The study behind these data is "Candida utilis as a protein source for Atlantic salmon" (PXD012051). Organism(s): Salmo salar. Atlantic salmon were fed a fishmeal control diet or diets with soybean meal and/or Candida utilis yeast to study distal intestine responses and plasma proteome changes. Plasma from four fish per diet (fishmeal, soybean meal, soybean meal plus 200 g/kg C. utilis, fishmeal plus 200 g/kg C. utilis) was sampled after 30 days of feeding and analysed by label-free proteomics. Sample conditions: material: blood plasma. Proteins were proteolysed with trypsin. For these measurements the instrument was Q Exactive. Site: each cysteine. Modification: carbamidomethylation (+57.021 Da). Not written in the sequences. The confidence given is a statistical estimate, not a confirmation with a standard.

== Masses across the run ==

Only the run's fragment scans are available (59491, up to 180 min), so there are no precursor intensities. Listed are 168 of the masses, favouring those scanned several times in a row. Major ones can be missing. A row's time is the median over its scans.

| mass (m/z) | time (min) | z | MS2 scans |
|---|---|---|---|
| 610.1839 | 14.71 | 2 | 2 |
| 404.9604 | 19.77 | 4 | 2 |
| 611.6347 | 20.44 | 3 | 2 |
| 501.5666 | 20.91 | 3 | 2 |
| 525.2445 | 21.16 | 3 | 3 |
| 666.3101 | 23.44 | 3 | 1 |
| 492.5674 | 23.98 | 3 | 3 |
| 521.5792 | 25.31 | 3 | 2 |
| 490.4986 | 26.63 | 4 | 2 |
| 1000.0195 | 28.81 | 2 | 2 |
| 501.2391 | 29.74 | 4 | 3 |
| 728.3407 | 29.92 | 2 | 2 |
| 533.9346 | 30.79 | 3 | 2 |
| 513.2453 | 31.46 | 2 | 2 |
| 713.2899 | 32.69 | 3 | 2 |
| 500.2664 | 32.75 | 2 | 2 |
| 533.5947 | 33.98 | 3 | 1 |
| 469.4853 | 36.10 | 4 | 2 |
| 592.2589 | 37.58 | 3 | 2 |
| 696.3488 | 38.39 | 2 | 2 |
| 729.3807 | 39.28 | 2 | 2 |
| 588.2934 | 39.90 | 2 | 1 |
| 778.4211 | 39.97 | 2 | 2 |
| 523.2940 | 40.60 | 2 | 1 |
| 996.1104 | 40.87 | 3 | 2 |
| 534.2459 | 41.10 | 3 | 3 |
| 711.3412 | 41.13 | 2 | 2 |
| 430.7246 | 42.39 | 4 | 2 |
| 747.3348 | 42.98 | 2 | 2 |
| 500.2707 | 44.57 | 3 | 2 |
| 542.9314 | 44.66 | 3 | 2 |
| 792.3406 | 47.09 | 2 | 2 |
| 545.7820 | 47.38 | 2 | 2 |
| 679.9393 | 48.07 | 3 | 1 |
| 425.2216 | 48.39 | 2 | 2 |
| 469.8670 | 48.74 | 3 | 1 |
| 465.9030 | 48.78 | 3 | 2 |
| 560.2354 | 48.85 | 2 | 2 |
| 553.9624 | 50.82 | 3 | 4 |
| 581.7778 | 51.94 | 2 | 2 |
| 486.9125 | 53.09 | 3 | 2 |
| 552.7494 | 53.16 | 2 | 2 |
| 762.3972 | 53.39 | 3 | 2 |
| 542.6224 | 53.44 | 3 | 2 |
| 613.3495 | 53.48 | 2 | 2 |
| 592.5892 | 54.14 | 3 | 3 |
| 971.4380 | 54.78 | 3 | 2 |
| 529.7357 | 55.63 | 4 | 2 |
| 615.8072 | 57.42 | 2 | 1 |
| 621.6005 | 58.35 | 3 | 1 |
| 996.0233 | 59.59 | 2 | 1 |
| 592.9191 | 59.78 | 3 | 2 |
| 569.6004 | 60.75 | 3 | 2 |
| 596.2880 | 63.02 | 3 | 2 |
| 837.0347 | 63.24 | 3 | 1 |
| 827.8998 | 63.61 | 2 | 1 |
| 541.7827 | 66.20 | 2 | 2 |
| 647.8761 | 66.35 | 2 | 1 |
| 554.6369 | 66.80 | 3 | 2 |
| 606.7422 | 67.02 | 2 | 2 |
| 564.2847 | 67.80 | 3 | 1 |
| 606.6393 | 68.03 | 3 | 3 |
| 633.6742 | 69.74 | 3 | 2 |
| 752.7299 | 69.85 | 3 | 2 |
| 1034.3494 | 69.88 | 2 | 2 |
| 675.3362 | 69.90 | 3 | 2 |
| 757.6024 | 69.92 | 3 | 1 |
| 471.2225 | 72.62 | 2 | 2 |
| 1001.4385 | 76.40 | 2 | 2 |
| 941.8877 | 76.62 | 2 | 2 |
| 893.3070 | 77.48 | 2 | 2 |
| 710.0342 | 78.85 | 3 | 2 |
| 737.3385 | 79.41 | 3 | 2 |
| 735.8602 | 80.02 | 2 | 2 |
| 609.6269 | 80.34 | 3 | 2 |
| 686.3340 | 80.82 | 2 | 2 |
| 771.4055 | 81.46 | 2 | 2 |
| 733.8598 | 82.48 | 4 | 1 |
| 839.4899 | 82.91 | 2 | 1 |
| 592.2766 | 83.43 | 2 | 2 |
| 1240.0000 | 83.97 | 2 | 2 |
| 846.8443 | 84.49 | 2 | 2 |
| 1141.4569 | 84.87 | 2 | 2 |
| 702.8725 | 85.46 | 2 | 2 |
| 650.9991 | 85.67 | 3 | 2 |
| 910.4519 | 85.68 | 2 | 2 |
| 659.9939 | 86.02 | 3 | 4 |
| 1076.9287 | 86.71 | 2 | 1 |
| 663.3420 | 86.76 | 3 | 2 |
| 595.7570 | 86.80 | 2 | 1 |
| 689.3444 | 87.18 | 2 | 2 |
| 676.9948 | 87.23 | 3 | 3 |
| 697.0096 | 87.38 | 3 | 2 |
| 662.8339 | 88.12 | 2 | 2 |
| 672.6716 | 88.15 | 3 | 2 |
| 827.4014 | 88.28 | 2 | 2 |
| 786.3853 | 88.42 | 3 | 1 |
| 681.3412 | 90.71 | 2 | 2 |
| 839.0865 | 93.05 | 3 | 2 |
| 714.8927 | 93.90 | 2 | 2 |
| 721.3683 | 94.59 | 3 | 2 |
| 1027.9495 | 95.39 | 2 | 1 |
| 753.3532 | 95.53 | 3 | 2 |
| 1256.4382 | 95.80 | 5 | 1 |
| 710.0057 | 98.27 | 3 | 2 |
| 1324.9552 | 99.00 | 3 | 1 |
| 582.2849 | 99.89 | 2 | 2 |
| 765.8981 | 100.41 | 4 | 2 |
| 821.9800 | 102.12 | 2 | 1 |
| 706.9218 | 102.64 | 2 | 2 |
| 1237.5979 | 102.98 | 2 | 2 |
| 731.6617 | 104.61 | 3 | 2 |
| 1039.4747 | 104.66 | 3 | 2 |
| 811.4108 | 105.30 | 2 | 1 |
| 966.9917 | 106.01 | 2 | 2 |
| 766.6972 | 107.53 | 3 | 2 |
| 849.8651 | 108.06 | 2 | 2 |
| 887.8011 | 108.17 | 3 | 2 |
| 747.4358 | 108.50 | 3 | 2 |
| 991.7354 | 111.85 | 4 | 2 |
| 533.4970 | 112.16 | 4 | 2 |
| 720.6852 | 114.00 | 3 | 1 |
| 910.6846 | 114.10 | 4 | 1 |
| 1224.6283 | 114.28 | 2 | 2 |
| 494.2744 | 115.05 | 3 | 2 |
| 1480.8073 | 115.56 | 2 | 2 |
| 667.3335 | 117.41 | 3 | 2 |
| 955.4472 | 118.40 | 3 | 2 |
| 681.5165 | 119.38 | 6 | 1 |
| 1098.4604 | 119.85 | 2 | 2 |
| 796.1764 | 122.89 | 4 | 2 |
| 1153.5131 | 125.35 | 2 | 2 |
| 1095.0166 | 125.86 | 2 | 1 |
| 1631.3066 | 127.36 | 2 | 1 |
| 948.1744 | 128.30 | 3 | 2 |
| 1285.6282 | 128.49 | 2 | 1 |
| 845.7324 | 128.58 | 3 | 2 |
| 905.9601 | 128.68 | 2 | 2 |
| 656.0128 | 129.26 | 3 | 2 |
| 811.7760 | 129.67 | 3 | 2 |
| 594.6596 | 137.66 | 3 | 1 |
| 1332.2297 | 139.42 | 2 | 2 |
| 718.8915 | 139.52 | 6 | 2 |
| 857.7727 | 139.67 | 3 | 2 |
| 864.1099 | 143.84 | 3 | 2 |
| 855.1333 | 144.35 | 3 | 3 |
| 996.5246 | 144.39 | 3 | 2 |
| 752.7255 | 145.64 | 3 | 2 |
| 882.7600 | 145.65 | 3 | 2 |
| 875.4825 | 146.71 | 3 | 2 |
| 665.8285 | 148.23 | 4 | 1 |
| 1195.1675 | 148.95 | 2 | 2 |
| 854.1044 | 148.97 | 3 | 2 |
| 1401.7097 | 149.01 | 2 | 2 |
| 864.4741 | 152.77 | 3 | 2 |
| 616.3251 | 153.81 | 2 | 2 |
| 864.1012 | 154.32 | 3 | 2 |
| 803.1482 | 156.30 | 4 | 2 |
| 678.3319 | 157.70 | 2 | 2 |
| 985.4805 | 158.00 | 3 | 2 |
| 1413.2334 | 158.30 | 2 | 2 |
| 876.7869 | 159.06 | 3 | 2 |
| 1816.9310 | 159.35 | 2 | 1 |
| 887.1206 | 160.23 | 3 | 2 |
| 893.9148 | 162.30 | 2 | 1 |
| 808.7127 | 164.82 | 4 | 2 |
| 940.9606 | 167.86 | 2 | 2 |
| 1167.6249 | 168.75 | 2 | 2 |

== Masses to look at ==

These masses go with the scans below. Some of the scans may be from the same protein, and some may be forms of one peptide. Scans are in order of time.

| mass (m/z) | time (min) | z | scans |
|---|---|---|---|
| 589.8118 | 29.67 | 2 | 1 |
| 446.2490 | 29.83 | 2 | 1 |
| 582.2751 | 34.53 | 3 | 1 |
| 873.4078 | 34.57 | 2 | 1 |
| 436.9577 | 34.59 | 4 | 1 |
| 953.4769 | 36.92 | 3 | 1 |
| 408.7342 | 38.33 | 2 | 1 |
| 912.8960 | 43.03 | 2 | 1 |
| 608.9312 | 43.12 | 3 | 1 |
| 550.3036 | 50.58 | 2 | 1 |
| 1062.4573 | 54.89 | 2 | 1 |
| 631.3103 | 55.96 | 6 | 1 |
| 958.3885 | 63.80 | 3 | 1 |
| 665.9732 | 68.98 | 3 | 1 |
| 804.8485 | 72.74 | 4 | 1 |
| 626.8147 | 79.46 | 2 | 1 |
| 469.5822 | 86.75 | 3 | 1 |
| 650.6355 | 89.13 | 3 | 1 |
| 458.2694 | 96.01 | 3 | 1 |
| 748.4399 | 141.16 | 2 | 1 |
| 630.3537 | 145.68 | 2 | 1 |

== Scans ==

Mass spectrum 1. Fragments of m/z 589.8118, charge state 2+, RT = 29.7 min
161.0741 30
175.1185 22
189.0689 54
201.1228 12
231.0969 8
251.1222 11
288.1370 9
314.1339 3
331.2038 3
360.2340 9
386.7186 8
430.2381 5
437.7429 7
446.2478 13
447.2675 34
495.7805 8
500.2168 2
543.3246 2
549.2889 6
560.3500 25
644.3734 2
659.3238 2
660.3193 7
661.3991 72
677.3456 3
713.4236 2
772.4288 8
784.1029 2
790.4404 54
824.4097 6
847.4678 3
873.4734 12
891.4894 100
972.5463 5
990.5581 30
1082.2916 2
Assignments:
- y1+ +R, 175.1185
- y3+ +GK, 360.2340
- y4+ +S, 447.2675
- y5+ +I, 560.3500
- y6+ +T, 661.3991
- y6++, 331.2038
- y7+ +E, 790.4404
- y8+ +T, 891.4894
- y8++, 446.2478
- y9+ +V, 990.5581
- y9++, 495.7805
- b2+ +GM, 189.0689
- b3+ +V, 288.1370
- y4-NH3+, 430.2381
- y5-NH3+, 543.3246
- y6-NH3+, 644.3734
- y7-H2O+, 772.4288
- y7-H2O++, 386.7186
- y8-H2O+, 873.4734
- y9-H2O+, 972.5463
- b5-H2O+, 500.2168
- a2+, 161.0741
- VT internal, 201.1228
- TE internal, 231.0969
Top hit: GMVTETISGKR 99%
Source protein: Plasminogen (LOC106571394, A0A1S3MAB2)

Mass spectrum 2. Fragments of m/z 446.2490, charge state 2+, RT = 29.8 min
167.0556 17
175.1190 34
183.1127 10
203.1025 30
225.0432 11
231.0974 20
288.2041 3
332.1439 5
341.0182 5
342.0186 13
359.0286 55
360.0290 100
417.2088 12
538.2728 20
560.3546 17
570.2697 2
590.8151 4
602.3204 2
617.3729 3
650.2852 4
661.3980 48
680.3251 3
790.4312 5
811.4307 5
Against scan 1, the neutral mass is about 287.13 Da lighter. The peaks in common include scan 1's y1+, y5+, y6+ and y7+.
Assignments:
- y1+ +R, 175.1190
- y5+, 560.3546
- y6+ +T, 661.3980
- y7+ +E, 790.4312
- b2+ +TE, 231.0974
- b3+ +T, 332.1439
- a2+, 203.1025
Top hit: TETISGKR 98%
Source protein: Plasminogen (LOC106571394, A0A1S3MAB2)

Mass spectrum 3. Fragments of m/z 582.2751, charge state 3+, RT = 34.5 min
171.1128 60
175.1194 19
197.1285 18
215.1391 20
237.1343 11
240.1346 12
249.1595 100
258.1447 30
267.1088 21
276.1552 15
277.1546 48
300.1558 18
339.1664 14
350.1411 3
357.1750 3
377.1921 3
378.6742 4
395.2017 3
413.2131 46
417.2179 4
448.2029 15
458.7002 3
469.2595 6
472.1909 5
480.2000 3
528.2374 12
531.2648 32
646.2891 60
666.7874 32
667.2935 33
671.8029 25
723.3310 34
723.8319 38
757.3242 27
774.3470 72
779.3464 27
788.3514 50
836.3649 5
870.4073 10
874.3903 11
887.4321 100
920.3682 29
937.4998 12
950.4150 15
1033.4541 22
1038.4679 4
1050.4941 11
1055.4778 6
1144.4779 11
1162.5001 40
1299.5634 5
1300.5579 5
Assignments:
- y2+ +EK, 276.1552
- y3+ +H, 413.2131
- y4+ +D, 528.2374
- y8+, 1055.4778
- y10++ +NY, 666.7874
- y11++ +L, 723.3310
- b2+ +GL, 171.1128
- b3+ +E, 300.1558
- y2-H2O+, 258.1447
- y3-H2O+, 395.2017
- y12-NH3++, 779.3464
- ELN-H2O internal, 339.1664
- ELN internal, 357.1750
- YCR internal, 480.2000
- y10++ isotope, 667.2935
- y11++ isotope, 723.8319
Top hit: GLELNYCRNPDHEK 99%
Source protein: Plasminogen (LOC106571394, A0A1S3MAB2)

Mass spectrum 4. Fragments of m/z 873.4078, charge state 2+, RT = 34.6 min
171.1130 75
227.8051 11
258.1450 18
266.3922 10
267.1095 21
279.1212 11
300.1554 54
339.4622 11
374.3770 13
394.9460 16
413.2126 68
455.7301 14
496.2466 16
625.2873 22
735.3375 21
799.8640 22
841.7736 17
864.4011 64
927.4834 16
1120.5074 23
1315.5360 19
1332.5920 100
Assignments:
- y3+ +HEK, 413.2126
- y5+ +PD, 625.2873
- b2+ +GL, 171.1130
- b3+ +E, 300.1554
- b9+, 1120.5074
- b11+ +PD, 1332.5920
- b12++ +H, 735.3375
- b13++ +E, 799.8640
- y2-H2O+, 258.1450
- y10-NH3+, 1315.5360
- parent-NH3++, 864.4011
- HE internal, 267.1095
Top hit: GLELNYCRNPDHEK as its M+1 isotope 85%
Source protein: Plasminogen (LOC106571394, A0A1S3MAB2)

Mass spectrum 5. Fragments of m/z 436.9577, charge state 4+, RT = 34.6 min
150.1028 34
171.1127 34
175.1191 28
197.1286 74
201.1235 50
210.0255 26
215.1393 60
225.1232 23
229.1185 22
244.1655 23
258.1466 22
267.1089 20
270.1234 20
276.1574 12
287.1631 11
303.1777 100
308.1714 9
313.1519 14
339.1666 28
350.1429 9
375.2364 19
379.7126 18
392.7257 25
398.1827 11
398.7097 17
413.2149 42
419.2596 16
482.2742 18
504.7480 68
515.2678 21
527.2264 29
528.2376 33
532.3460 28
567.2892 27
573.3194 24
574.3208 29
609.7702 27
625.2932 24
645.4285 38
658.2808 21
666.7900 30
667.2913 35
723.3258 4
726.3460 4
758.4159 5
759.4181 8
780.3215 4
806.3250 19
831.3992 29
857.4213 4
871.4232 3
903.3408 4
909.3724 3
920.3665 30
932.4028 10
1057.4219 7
Same neutral mass as scan 3, at another charge and at about the same time. Recurring here: scan 3's b2+, y2+, y3+, y4+, y10++ and y11++.
Assignments:
- y2+ +EK, 276.1574
- y3+ +H, 413.2149
- y4+ +D, 528.2376
- y5+ +P, 625.2932
- y5++, 313.1519
- y9++, 609.7702
- y10++ +N, 666.7900
- y11++ +L, 723.3258
- b2+ +GL, 171.1127
- y2-H2O+, 258.1466
- y10++ isotope, 667.2913
Top hit: GLELNYCRNPDHEK 99%
Source protein: Plasminogen (LOC106571394, A0A1S3MAB2)

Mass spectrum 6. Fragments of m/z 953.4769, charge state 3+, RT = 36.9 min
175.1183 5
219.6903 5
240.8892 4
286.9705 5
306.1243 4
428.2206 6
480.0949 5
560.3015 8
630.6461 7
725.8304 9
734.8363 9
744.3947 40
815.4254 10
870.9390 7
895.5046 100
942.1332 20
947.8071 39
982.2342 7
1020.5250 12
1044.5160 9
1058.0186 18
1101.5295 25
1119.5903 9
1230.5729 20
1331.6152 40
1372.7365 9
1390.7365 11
Assignments:
- y1+ +R, 175.1183
- y6+, 744.3947
- y9+ +GNE, 1044.5160
- y10+ +G, 1101.5295
- y11+ +E, 1230.5729
- y12+ +T, 1331.6152
- y13++ +H, 734.8363
- b9+, 1020.5250
- b10+ +V, 1119.5903
- b10++, 560.3015
- b13+ +LGT, 1390.7365
- b20++, 1058.0186
- y7-H2O++, 428.2206
- y13-H2O++, 725.8304
- b13-H2O+, 1372.7365
- b16-NH3++, 870.9390
- parent-NH3+++, 947.8071
Top hit: SKRPSAYMVVLGTHTEGGNEPSKQER 90%
Source protein: Plasminogen (LOC106571394, A0A1S3MAB2)

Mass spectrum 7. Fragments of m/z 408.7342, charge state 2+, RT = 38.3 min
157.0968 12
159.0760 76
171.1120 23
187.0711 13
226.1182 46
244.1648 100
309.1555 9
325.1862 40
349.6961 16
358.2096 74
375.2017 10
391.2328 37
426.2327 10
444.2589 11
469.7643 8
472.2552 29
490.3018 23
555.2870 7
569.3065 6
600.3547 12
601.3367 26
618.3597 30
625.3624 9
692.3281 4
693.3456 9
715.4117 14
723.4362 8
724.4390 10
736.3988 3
Assignments:
- y2+ +PK, 244.1648
- y3+ +F, 391.2328
- y4+ +V, 490.3018
- y5+ +Q, 618.3597
- y6+ +P, 715.4117
- y6++, 358.2096
- b4+, 426.2327
- y5-NH3+, 601.3367
- y6-NH3++, 349.6961
- b3-H2O+, 309.1555
- b5-H2O+, 555.2870
- a2+, 171.1120
- PQ internal, 226.1182
- PQV internal, 325.1862
- QVF internal, 375.2017
- PQVF internal, 472.2552
- PQVFP internal, 569.3065
Top hit: TPQVFPK 99%
Source protein: Plasminogen (LOC106571394, A0A1S3MAB2)

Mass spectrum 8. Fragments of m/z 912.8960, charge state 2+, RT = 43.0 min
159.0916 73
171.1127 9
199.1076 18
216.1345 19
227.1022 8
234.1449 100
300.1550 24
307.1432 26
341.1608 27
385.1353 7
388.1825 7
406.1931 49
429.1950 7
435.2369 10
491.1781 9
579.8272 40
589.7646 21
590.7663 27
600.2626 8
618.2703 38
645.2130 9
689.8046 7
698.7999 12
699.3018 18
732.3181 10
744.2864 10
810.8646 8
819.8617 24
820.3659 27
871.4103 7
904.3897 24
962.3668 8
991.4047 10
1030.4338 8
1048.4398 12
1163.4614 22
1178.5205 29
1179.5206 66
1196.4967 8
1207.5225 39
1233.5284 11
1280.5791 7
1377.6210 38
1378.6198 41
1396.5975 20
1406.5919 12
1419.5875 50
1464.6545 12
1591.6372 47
Assignments:
- y2+ +SK, 234.1449
- y4+ +GD, 406.1931
- y6+ +PD, 618.2703
- y7+ +N, 732.3181
- y9+ +CR, 1048.4398
- y12+ +SNF, 1396.5975
- y12++, 698.7999
- y14++ +LE, 819.8617
- b3+ +ADL, 300.1550
- b4+ +E, 429.1950
- b10+, 1207.5225
- b12+ +PD, 1419.5875
- b14+ +GD, 1591.6372
- y2-H2O+, 216.1345
- y4-H2O+, 388.1825
- y6-H2O+, 600.2626
- y9-H2O+, 1030.4338
- y12-H2O++, 689.8046
- y14-H2O++, 810.8646
- a10+, 1179.5206
- parent-NH3++, 904.3897
- PDGD internal, 385.1353
- y12++ isotope, 699.3018
- y14++ isotope, 820.3659
Top hit: ADLESNFCRNPDGDSK 98%
Source protein: Plasminogen (LOC106571394, A0A1S3MAB2)

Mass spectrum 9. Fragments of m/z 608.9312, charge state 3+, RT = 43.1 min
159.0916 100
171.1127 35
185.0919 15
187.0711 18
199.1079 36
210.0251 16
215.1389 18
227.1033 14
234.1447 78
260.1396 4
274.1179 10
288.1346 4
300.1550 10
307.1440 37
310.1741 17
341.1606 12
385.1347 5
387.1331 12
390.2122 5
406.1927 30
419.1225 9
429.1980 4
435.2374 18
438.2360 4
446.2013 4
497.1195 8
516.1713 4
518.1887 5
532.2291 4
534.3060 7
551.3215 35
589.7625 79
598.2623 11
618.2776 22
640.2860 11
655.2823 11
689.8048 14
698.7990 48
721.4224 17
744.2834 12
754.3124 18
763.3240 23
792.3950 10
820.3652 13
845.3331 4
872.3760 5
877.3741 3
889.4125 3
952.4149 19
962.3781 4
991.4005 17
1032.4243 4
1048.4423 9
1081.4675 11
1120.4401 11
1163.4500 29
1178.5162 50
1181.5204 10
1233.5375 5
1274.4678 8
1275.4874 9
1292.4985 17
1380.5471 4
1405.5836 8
Same neutral mass as scan 8, at another charge and at about the same time. The peaks in common include that scan's b3+, b4+, y2+, y4+, y6+, y9+ and y12++.
Assignments:
- y2+ +SK, 234.1447
- y4+ +GD, 406.1927
- y6+ +PD, 618.2776
- y9+ +CRN, 1048.4423
- y10++ +F, 598.2623
- y11++ +N, 655.2823
- y12++ +S, 698.7990
- y13++ +E, 763.3240
- y15++ +DL, 877.3741
- b2+ +AD, 187.0711
- b3+ +L, 300.1550
- b4+ +E, 429.1980
- y13-H2O++, 754.3124
- PDGD internal, 385.1347
Top hit: ADLESNFCRNPDGDSK 99%
Source protein: Plasminogen (LOC106571394, A0A1S3MAB2)
Likely also present: ATWSPTPECEEVKCK/3 at m/z 607.94, with y2+ 307.1440, y3+ 435.2374, b4+ 446.2013, y4+ 534.3060, y6+ 792.3950, y8+ 1081.4675, y9+ 1178.5162

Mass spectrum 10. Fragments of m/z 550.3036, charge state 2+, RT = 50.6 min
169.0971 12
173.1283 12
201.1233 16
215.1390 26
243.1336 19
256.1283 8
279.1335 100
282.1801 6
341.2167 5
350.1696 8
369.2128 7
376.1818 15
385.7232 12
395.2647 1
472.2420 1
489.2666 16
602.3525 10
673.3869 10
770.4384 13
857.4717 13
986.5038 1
Assignments:
- y3+ +NDK, 376.1818
- y4+ +I, 489.2666
- y5+ +I, 602.3525
- y6+ +A, 673.3869
- y7+ +P, 770.4384
- y7++, 385.7232
- y8+ +S, 857.4717
- b2+ +LE, 243.1336
- y4-NH3+, 472.2420
- a2+, 215.1390
- PA internal, 169.0971
- SPA internal, 256.1283
- PAI internal, 282.1801
- IIN internal, 341.2167
- SPAI internal, 369.2128
- PAII internal, 395.2647
Top hit: LESPAIINDK 99%
Source protein: Plasminogen (LOC106571394, A0A1S3MAB2)

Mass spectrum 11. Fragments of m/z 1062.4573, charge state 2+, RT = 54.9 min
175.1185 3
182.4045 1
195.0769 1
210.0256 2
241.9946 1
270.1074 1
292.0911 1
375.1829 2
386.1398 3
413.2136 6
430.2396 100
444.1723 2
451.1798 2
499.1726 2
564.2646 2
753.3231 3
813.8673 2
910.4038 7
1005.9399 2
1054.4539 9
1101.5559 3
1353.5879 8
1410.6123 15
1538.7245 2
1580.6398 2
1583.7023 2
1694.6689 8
Assignments:
- y1+ +R, 175.1185
- y4+ +PGT, 430.2396
- y11+, 1353.5879
- y12+ +G, 1410.6123
- b5+, 499.1726
- b10+, 1054.4539
- b15+, 1694.6689
- y4-NH3+, 413.2136
- b2-NH3+, 195.0769
- b8-H2O+, 753.3231
- PDG internal, 270.1074
- PWC internal, 444.1723
Top hit: NPDGDSKGPWCYTTDPGTR 90%
Source protein: Plasminogen (LOC106571394, A0A1S3MAB2)

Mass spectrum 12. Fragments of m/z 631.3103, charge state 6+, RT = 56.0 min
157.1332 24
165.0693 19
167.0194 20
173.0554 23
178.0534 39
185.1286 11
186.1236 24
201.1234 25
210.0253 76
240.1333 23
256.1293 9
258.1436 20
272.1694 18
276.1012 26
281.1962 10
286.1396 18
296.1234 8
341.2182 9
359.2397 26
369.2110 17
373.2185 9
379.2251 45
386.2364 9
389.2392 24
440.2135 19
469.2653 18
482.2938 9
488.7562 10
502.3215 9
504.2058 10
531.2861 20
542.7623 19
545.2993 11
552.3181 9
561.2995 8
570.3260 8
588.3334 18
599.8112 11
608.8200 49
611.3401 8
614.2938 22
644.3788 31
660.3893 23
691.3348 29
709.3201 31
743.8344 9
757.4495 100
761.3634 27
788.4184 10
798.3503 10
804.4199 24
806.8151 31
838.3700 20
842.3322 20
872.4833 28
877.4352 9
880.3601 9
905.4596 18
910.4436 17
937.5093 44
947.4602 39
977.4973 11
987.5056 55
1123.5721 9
Assignments:
- y3+ +LEK, 389.2392
- y4+ +L, 502.3215
- y6+ +SA, 660.3893
- y7+ +P, 757.4495
- y7++, 379.2251
- y14++, 788.4184
- y23+++, 910.4436
- b2+ +GK, 186.1236
- b4+ +IS, 386.2364
- b6+ +TT, 588.3334
- y2-H2O+, 258.1436
- b3-H2O+, 281.1962
- b4-NH3+, 369.2110
- b6-H2O+, 570.3260
- PSA internal, 256.1293
- PSALL internal, 482.2938
- PSALLE internal, 611.3401
Top hit: GKISTTEN[+0.9840]GYTCQHWNAQKPHNHGYIPSALLEK as its M+2 isotope 65%; alternatively GKISTTENGYTCQHWN[+0.9840]AQKPHNHGYIPSALLEK as its M+2 isotope 10%
Source protein: Plasminogen (LOC106571394, A0A1S3MAB2), if the peptide is right

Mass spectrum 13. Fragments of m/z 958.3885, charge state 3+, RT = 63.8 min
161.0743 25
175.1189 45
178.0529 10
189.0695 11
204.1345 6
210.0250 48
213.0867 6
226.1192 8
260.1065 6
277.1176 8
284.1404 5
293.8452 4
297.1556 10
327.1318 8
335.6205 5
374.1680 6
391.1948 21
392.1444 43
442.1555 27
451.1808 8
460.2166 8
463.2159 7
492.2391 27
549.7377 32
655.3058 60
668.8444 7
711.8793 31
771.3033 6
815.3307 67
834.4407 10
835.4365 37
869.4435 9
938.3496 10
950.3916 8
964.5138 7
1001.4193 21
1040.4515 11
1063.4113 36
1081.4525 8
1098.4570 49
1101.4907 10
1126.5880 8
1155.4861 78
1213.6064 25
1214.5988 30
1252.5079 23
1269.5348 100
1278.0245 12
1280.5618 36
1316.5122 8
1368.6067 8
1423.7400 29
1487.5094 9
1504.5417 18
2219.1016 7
Assignments:
- y1+ +R, 175.1189
- y3+ +TD, 391.1948
- y4+ +T, 492.2391
- y5+ +Y, 655.3058
- y6+ +C, 815.3307
- y7+ +W, 1001.4193
- y8+ +P, 1098.4570
- y8++, 549.7377
- y9+ +G, 1155.4861
- y10+ +N, 1269.5348
- y11+ +V, 1368.6067
- y17++, 1040.4515
- y21++, 1278.0245
- b2+ +GM, 189.0695
- b9+, 1063.4113
- b13+, 1504.5417
- y3-NH3+, 374.1680
- y8-NH3+, 1081.4525
- y10-NH3+, 1252.5079
- b13-NH3+, 1487.5094
- a2+, 161.0743
- PD internal, 213.0867
- PW internal, 284.1404
- NPD internal, 327.1318
- PDND internal, 442.1555
Top hit: GMESNNCRNPDNDVNGPWCYTTDR as its M+1 isotope 99%
Source protein: Plasminogen (LOC106571394, A0A1S3MAB2)

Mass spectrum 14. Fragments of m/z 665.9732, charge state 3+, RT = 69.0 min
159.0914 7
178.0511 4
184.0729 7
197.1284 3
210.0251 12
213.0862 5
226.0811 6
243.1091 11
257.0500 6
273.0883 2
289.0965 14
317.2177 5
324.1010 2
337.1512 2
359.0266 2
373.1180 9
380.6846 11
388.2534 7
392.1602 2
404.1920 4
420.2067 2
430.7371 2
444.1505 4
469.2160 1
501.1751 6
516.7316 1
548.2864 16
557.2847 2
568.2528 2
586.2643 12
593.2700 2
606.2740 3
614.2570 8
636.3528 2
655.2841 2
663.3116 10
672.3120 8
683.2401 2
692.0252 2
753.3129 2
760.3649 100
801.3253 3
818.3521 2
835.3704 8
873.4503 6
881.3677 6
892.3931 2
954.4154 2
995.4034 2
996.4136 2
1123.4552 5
Assignments:
- y3+ +GLK, 317.2177
- y4+ +A, 388.2534
- y5+ +C, 548.2864
- y6+ +D, 663.3116
- y7+ +P, 760.3649
- y7++, 380.6846
- y8+ +I, 873.4503
- b2+ +NQ, 243.1091
- b4+ +KW, 557.2847
- b5+ +D, 672.3120
- b6+ +Y, 835.3704
- b7+ +C, 995.4034
- b8+ +Q, 1123.4552
- b2-NH3+, 226.0811
- b5-NH3+, 655.2841
- b6-NH3+, 818.3521
- PD internal, 213.0862
- CQ internal, 289.0965
- YC internal, 324.1010
- PDC internal, 373.1180
- PDCAG internal, 501.1751
- KWDY internal, 593.2700
- PDCAGL internal, 614.2570
- imm. W, 159.0914
- b7+ isotope, 996.4136
Top hit: NQKWDYCQIPDCAGLK 99%
Source protein: Plasminogen (LOC106571394, A0A1S3MAB2)

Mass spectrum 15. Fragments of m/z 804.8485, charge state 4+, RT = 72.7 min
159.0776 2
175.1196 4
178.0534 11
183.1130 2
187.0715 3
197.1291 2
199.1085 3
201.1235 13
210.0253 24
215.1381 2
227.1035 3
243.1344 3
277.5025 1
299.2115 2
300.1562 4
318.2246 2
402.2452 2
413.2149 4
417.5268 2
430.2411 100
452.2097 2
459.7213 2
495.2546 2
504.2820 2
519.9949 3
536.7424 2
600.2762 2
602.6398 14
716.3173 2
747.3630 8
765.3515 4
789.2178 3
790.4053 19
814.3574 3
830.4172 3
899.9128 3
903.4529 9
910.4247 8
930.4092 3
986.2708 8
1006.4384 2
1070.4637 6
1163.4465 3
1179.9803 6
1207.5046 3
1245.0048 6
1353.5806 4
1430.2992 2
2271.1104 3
Relative to scan 11, the neutral mass is about 1092.46 Da heavier. Shared peaks include that scan's y1+, y4+ and y11+.
Assignments:
- y1+ +R, 175.1196
- y4+ +PGT, 430.2411
- y7+ +TTD, 747.3630
- y8+ +Y, 910.4247
- y9+ +C, 1070.4637
- y11+ +PW, 1353.5806
- b2+ +AD, 187.0715
- b3+ +L, 300.1562
- b10+, 1207.5046
- b19+++, 716.3173
- y4-NH3+, 413.2149
- a2+, 159.0776
- LE-CO internal, 215.1381
- LE internal, 243.1344
Top hit: ADLESNFCRNPDGDSKGPWCYTTDPGTR 90%
Source protein: Plasminogen (LOC106571394, A0A1S3MAB2)

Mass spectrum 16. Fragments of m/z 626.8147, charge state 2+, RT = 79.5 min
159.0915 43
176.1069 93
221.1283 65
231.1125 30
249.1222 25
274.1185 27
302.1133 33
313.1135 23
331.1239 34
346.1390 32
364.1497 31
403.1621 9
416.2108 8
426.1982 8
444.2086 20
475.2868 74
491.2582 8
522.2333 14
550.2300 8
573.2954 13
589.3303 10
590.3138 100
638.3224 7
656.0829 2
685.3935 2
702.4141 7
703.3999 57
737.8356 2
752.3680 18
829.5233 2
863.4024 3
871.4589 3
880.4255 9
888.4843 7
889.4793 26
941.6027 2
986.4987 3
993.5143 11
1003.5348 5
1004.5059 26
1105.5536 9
Assignments:
- y4+, 475.2868
- y5+ +N[+0.9840], 590.3138
- y6+ +I, 703.3999
- y7+ +W, 889.4793
- y8+ +D, 1004.5059
- y9+ +T, 1105.5536
- b2+ +FT, 249.1222
- b3+ +D, 364.1497
- b4+ +W, 550.2300
- y6-H2O+, 685.3935
- y8-H2O+, 986.4987
- b2-H2O+, 231.1125
- b3-H2O+, 346.1390
- a2+, 221.1283
- a4+, 522.2333
- DW-CO internal, 274.1185
- DW internal, 302.1133
- N[+0.9840]SQ-H2O internal, 313.1135
- N[+0.9840]SQ internal, 331.1239
- TDW internal, 403.1621
- IN[+0.9840]SQ internal, 444.2086
- imm. W, 159.0915
Top hit: FTDWIN[+0.9840]SQIK 98%
Source protein: Plasminogen (LOC106571394, A0A1S3MAB2)

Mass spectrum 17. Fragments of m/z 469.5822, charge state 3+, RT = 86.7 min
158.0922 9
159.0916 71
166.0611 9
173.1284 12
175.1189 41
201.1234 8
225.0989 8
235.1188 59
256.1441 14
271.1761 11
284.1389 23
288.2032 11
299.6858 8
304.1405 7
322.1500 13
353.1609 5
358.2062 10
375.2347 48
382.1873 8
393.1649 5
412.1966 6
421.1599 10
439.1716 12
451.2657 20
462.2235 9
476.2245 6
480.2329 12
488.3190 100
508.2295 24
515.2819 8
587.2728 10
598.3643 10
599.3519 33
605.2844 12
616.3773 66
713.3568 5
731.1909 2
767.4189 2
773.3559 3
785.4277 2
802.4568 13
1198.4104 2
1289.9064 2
Assignments:
- y1+ +R, 175.1189
- y2+ +L, 288.2032
- y3+ +S, 375.2347
- y4+ +I, 488.3190
- y5+ +Q, 616.3773
- y6+ +W, 802.4568
- b2+ +PH, 235.1188
- b3+ +S, 322.1500
- b4+ +W, 508.2295
- b5+ +P, 605.2844
- y1-NH3+, 158.0922
- y2-NH3+, 271.1761
- y3-NH3+, 358.2062
- y5-H2O+, 598.3643
- y5-NH3+, 599.3519
- y5-H2O++, 299.6858
- y6-NH3+, 785.4277
- b3-H2O+, 304.1405
- b5-H2O+, 587.2728
- b6-H2O+, 773.3559
- a4+, 480.2329
- IS-CO internal, 173.1284
- IS internal, 201.1234
- HS internal, 225.0989
- WP-CO internal, 256.1441
- WP internal, 284.1389
- PWQ internal, 412.1966
- imm. W, 159.0916
Top hit: PHSWPWQISLR 99%
Source protein: Plasminogen (LOC106571394, A0A1S3MAB2)

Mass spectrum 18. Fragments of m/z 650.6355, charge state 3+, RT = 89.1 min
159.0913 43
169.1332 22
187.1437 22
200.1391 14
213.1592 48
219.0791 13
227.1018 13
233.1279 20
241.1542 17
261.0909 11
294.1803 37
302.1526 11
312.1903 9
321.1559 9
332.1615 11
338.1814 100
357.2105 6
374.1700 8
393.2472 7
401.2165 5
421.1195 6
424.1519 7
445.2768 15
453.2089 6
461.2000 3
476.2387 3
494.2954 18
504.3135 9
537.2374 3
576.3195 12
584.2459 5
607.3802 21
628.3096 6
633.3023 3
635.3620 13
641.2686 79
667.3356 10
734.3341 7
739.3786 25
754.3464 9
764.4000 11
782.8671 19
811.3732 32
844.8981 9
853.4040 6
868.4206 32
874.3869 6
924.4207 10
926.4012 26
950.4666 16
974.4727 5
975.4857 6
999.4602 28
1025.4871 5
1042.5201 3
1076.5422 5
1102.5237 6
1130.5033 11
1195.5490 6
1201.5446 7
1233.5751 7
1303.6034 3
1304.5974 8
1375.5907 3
Assignments:
- y2+ +YR, 338.1814
- y3+ +D, 453.2089
- y4+ +M, 584.2459
- y5+ +G, 641.2686
- y6+ +I, 754.3464
- y7+ +G, 811.3732
- b2+ +KA, 200.1391
- b7+, 926.4012
- b8+ +V, 1025.4871
- y2-NH3+, 321.1559
- IGM internal, 302.1526
Top hit: KAYLM[+15.9949]E[+14.0157]CVNGIGMDYR 75%; alternatively K[+14.0157]AYLM[+15.9949]ECVNGIGMDYR 10%
Too few site-determining ions to place the modification firmly.
Source protein: Plasminogen (LOC106571394, A0A1S3MAB2)

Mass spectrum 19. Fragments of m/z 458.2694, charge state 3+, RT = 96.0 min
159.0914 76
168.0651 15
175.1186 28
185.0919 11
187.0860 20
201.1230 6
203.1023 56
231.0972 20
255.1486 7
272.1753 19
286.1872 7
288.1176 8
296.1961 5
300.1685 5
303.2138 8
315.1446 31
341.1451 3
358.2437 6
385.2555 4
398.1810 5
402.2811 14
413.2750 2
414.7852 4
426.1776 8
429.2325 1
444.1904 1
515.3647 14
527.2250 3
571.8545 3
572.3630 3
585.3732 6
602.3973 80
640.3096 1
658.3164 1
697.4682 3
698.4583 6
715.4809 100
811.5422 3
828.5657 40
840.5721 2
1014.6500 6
Assignments:
- y1+ +R, 175.1186
- y2+ +K, 303.2138
- y3+ +V, 402.2811
- y4+ +L, 515.3647
- y5+ +S, 602.3973
- y6+ +L, 715.4809
- y6++, 358.2437
- y7+ +I, 828.5657
- y7++, 414.7852
- y8+ +W, 1014.6500
- y10++ +GA, 571.8545
- b2+ +TE, 231.0972
- b3+ +G, 288.1176
- b6+ +AWI, 658.3164
- y2-NH3+, 286.1872
- y3-NH3+, 385.2555
- y5-NH3+, 585.3732
- y6-H2O+, 697.4682
- y6-NH3+, 698.4583
- y7-NH3+, 811.5422
- b4-H2O+, 341.1451
- b5-H2O+, 527.2250
- b6-H2O+, 640.3096
- a2+, 203.1023
- LS internal, 201.1230
- WI-CO internal, 272.1753
- WI internal, 300.1685
- GAW internal, 315.1446
- LSLV internal, 413.2750
- EGAW internal, 444.1904
- imm. W, 159.0914
Top hit: TEGAWILSLVKR 99%
Source protein: Plasminogen (LOC106571394, A0A1S3MAB2)

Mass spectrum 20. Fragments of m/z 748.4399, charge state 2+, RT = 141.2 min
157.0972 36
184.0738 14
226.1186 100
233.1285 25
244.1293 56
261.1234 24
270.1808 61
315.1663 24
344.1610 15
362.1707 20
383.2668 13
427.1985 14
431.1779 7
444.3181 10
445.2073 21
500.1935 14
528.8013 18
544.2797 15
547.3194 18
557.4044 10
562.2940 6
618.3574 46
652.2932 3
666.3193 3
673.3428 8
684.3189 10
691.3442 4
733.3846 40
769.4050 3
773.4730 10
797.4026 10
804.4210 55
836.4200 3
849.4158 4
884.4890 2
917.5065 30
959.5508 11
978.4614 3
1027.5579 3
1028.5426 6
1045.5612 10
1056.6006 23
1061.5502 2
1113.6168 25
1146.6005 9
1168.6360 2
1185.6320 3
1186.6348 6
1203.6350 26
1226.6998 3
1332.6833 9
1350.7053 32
Assignments:
- y4+, 444.3181
- y5+ +I, 557.4044
- y7+ +TD, 773.4730
- y9+ +GE, 959.5508
- y10+ +P, 1056.6006
- y10++, 528.8013
- y11+ +G, 1113.6168
- y12+ +L, 1226.6998
- b1+ +[+43.0058]-L, 157.0972
- b2+ +I, 270.1808
- b3+ +L, 383.2668
Top hit: [+43.0058]-LILGPGETDIALLK 90%
Source protein: Plasminogen (LOC106571394, A0A1S3MAB2)

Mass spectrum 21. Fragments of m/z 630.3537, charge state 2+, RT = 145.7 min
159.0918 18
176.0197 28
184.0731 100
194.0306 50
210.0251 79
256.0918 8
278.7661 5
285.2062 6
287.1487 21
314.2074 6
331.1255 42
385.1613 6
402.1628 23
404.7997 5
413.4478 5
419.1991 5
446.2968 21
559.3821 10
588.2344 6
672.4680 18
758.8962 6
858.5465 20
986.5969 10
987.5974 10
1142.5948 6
Assignments:
- y4+, 446.2968
- y5+ +L, 559.3821
- y6+ +I, 672.4680
- y7+ +W, 858.5465
- y9+ +GA, 986.5969
- b3+ +[+43.0058]-TEG, 331.1255
- b4+ +A, 402.1628
- b2-H2O+, 256.0918
- ILS internal, 314.2074
- imm. W, 159.0918
- y9+ isotope, 987.5974
Top hit: [+43.0058]-TEGAWILSLVK 90%
Source protein: Plasminogen (LOC106571394, A0A1S3MAB2)

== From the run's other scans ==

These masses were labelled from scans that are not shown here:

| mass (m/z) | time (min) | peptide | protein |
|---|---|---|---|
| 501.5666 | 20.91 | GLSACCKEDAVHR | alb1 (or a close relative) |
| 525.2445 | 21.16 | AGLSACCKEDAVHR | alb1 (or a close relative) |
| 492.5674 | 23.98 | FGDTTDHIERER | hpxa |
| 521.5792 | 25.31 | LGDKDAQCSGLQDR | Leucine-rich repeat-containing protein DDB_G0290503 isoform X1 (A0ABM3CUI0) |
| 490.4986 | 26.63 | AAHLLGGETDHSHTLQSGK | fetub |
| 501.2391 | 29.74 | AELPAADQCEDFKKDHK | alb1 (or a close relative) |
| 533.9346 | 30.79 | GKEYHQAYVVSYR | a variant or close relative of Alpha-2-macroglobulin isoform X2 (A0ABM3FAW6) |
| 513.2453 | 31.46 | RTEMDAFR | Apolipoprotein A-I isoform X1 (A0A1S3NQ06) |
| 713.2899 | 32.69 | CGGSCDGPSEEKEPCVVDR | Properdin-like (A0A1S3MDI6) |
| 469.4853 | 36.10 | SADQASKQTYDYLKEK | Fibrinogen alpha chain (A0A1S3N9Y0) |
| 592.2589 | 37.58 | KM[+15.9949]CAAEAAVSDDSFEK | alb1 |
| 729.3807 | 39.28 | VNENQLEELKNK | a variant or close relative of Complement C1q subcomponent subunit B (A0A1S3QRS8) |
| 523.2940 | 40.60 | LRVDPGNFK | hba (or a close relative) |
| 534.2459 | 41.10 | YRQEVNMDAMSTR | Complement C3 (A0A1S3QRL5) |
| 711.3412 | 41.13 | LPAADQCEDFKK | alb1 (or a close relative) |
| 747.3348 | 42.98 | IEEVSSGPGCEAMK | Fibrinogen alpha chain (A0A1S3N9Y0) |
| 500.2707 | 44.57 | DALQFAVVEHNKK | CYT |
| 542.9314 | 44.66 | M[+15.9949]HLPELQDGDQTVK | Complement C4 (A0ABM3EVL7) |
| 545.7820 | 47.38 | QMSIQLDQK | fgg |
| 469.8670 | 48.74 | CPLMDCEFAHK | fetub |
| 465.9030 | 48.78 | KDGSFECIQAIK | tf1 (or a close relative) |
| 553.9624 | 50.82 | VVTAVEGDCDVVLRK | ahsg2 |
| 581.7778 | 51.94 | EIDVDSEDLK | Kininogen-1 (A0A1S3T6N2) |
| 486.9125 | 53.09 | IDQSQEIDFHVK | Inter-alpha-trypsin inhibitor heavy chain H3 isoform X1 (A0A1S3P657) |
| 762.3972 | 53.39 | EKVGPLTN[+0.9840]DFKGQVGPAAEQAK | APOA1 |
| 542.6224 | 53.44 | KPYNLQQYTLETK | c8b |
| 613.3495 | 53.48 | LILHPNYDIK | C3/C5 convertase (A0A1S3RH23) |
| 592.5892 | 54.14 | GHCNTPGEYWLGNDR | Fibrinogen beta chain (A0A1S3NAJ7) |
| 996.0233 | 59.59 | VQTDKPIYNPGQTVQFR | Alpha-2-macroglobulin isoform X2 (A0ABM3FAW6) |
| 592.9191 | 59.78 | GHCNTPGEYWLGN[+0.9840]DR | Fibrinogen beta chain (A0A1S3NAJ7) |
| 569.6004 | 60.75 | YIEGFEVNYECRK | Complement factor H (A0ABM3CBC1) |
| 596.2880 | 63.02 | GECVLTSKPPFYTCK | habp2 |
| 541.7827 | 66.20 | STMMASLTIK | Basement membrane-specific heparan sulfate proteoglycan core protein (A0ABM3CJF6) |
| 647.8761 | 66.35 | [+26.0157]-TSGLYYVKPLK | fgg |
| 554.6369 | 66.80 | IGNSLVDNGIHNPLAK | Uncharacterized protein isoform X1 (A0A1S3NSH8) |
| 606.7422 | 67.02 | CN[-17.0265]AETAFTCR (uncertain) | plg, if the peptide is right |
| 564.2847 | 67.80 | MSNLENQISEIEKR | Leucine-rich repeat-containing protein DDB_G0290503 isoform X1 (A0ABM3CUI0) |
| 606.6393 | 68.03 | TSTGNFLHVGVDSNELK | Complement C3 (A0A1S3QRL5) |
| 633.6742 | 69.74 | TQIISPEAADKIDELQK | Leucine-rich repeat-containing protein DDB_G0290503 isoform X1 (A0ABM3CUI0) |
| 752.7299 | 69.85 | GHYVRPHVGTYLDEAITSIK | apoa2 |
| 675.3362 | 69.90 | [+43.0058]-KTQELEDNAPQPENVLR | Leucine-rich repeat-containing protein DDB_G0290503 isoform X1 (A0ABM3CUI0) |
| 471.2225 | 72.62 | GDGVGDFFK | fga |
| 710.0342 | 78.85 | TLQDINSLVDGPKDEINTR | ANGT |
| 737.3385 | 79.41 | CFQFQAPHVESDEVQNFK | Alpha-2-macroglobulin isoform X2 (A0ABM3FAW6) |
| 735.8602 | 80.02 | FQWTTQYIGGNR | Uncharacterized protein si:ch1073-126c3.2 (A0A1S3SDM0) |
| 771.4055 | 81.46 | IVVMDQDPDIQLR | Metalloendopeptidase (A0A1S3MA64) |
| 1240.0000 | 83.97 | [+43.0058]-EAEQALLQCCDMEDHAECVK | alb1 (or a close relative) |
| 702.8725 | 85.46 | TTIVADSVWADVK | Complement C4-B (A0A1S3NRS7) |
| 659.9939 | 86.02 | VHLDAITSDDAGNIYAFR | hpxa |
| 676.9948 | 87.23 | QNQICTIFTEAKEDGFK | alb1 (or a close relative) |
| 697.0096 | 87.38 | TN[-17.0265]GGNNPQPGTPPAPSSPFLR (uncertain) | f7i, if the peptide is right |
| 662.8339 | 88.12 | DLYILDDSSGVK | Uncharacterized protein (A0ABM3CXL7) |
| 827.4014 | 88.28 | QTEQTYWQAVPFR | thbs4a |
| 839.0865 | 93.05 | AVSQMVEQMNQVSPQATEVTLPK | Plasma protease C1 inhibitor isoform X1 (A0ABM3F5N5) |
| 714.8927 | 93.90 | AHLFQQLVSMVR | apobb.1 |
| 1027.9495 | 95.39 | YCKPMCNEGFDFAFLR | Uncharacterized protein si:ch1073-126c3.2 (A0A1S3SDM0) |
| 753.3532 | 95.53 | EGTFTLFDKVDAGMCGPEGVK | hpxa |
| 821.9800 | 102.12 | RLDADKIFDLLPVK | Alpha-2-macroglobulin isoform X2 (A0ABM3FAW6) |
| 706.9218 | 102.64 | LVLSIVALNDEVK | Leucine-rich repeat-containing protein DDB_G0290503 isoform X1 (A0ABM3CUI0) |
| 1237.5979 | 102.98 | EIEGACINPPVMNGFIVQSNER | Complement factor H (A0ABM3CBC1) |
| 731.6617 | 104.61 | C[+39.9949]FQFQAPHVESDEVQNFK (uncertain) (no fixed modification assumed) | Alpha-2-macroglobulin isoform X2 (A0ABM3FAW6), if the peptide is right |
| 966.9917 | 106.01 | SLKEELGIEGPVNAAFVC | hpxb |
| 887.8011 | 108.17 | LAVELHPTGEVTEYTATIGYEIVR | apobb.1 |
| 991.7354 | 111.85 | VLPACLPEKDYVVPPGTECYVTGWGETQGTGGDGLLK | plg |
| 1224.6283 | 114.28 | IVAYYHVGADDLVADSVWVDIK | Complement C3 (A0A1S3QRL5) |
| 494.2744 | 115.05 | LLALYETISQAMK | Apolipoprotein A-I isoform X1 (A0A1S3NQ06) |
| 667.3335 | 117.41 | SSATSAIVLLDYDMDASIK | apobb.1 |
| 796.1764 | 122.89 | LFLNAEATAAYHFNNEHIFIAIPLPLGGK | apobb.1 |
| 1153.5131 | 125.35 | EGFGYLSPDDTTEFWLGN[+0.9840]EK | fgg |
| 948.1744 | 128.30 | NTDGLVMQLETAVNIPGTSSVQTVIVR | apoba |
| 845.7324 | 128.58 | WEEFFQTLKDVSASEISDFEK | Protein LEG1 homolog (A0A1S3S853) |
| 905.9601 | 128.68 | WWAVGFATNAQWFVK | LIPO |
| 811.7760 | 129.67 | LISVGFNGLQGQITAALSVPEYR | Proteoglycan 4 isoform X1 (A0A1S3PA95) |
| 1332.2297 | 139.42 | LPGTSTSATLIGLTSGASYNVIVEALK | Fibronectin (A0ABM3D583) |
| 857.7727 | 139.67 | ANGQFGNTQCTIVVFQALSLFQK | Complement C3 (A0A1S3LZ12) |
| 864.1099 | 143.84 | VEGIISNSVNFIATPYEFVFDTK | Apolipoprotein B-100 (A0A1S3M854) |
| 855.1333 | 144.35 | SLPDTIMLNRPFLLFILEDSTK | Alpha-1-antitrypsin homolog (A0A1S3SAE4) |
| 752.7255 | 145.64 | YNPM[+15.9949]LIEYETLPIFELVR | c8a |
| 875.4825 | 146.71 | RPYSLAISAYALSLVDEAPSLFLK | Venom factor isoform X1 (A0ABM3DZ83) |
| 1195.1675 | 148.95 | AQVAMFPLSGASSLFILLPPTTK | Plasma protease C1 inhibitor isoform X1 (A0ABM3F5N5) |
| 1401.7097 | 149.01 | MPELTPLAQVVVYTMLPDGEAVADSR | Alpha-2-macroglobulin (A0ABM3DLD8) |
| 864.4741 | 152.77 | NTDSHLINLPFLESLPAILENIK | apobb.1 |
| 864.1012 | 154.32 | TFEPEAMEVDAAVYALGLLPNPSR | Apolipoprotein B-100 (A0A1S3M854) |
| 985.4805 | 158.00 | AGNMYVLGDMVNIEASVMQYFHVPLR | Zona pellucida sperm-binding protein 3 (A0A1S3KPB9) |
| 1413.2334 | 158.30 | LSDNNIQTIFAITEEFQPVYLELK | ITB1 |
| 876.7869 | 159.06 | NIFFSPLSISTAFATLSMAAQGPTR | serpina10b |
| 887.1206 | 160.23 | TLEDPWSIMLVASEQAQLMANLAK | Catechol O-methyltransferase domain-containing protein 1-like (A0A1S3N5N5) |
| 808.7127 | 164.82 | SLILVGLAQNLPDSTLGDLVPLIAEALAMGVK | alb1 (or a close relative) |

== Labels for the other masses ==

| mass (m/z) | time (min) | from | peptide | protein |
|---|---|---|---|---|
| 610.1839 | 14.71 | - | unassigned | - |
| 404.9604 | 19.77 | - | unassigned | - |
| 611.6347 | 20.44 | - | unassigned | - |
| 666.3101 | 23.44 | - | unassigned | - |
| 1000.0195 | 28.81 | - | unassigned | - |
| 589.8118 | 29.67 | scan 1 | GMVTETISGKR | Plasminogen (A0A1S3MAB2) |
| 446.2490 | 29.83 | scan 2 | TETISGKR | Plasminogen (A0A1S3MAB2) |
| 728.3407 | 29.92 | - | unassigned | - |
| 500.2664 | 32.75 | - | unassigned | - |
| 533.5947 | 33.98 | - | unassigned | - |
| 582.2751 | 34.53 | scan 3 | GLELNYCRNPDHEK | Plasminogen (A0A1S3MAB2) |
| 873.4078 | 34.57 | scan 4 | GLELNYCRNPDHEK as its M+1 isotope | Plasminogen (A0A1S3MAB2) |
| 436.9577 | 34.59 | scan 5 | GLELNYCRNPDHEK | Plasminogen (A0A1S3MAB2) |
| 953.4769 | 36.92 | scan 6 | SKRPSAYMVVLGTHTEGGNEPSKQER | Plasminogen (A0A1S3MAB2) |
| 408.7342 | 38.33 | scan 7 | TPQVFPK | Plasminogen (A0A1S3MAB2) |
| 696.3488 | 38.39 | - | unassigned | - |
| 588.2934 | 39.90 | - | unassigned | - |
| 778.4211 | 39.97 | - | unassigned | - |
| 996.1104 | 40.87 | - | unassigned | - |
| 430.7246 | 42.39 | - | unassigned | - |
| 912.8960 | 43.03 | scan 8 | ADLESNFCRNPDGDSK | Plasminogen (A0A1S3MAB2) |
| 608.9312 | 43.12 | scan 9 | ADLESNFCRNPDGDSK | Plasminogen (A0A1S3MAB2) |
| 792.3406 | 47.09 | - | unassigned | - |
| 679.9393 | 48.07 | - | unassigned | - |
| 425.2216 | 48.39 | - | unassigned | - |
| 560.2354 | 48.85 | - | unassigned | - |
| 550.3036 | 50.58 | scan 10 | LESPAIINDK | Plasminogen (A0A1S3MAB2) |
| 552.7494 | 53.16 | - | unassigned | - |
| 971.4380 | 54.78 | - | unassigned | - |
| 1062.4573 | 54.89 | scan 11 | NPDGDSKGPWCYTTDPGTR | Plasminogen (A0A1S3MAB2) |
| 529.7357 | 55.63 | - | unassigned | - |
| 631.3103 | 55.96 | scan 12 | GKISTTEN[+0.9840]GYTCQHWNAQKPHNHGYIPSALLEK as its M+2 isotope (uncertain) | Plasminogen (A0A1S3MAB2), if the peptide is right |
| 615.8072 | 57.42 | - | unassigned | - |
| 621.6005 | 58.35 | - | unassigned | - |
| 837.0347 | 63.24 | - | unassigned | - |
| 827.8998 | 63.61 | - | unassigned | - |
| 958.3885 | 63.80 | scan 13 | GMESNNCRNPDNDVNGPWCYTTDR as its M+1 isotope | Plasminogen (A0A1S3MAB2) |
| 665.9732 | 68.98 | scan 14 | NQKWDYCQIPDCAGLK | Plasminogen (A0A1S3MAB2) |
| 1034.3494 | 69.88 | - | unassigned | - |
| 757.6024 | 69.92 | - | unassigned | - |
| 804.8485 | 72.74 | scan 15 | ADLESNFCRNPDGDSKGPWCYTTDPGTR | Plasminogen (A0A1S3MAB2) |
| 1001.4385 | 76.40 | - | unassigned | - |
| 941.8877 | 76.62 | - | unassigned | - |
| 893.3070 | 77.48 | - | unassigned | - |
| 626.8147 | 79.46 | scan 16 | FTDWIN[+0.9840]SQIK | Plasminogen (A0A1S3MAB2) |
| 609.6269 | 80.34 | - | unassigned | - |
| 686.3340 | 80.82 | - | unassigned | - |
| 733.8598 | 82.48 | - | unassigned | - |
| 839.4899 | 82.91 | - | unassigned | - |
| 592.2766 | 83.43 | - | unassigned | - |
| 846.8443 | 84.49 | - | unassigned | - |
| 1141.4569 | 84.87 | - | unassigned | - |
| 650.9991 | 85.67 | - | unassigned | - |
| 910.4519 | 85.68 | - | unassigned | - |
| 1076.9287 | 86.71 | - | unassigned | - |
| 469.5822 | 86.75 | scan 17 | PHSWPWQISLR | Plasminogen (A0A1S3MAB2) |
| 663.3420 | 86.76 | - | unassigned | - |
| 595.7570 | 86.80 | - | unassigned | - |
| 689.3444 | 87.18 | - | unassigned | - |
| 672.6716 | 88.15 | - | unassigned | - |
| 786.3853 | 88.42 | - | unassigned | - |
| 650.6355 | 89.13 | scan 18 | KAYLM[+15.9949]E[+14.0157]CVNGIGMDYR (site uncertain) | Plasminogen (A0A1S3MAB2) |
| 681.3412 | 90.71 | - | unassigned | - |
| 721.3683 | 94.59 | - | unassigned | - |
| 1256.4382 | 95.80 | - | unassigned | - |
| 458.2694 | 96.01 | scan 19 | TEGAWILSLVKR | Plasminogen (A0A1S3MAB2) |
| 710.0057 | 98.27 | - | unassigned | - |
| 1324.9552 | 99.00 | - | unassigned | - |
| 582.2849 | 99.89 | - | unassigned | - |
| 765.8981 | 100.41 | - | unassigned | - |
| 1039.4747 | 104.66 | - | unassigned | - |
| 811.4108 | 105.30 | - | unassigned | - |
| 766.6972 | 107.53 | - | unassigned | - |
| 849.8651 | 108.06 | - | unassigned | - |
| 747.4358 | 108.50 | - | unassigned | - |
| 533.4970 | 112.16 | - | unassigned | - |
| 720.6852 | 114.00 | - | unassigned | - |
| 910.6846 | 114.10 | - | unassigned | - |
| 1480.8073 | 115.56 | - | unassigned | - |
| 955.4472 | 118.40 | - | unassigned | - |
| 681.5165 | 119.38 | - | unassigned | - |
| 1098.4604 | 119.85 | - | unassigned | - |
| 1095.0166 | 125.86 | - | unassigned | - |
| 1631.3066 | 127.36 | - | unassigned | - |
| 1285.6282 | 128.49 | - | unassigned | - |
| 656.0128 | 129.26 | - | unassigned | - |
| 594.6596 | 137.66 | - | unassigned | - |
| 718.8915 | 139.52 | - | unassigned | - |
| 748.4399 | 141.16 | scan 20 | [+43.0058]-LILGPGETDIALLK | Plasminogen (A0A1S3MAB2) |
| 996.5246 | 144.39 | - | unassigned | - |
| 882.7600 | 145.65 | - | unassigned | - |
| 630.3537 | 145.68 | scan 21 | [+43.0058]-TEGAWILSLVK | Plasminogen (A0A1S3MAB2) |
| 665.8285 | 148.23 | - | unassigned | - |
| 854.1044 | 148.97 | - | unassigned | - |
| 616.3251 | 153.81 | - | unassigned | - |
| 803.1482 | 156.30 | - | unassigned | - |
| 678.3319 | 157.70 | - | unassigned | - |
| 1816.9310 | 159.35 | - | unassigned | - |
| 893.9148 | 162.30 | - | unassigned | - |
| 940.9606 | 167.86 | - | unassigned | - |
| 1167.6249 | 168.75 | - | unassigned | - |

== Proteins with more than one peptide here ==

- Scans 1, 2, 3, 4, 5, 6, 7, 8, 9, 10, 11, 13, 14, 15, 16, 17, 18, 19, 20 and 21: 17 peptides of Plasminogen (LOC106571394, A0A1S3MAB2). These scans cover residues 28-39, 97-112, 145-172, 318-331, 380-390, 405-411, 522-561, 584-594, 622-647, 652-675 and 794-803 of its 806 residues. Scan 12 may belong here too.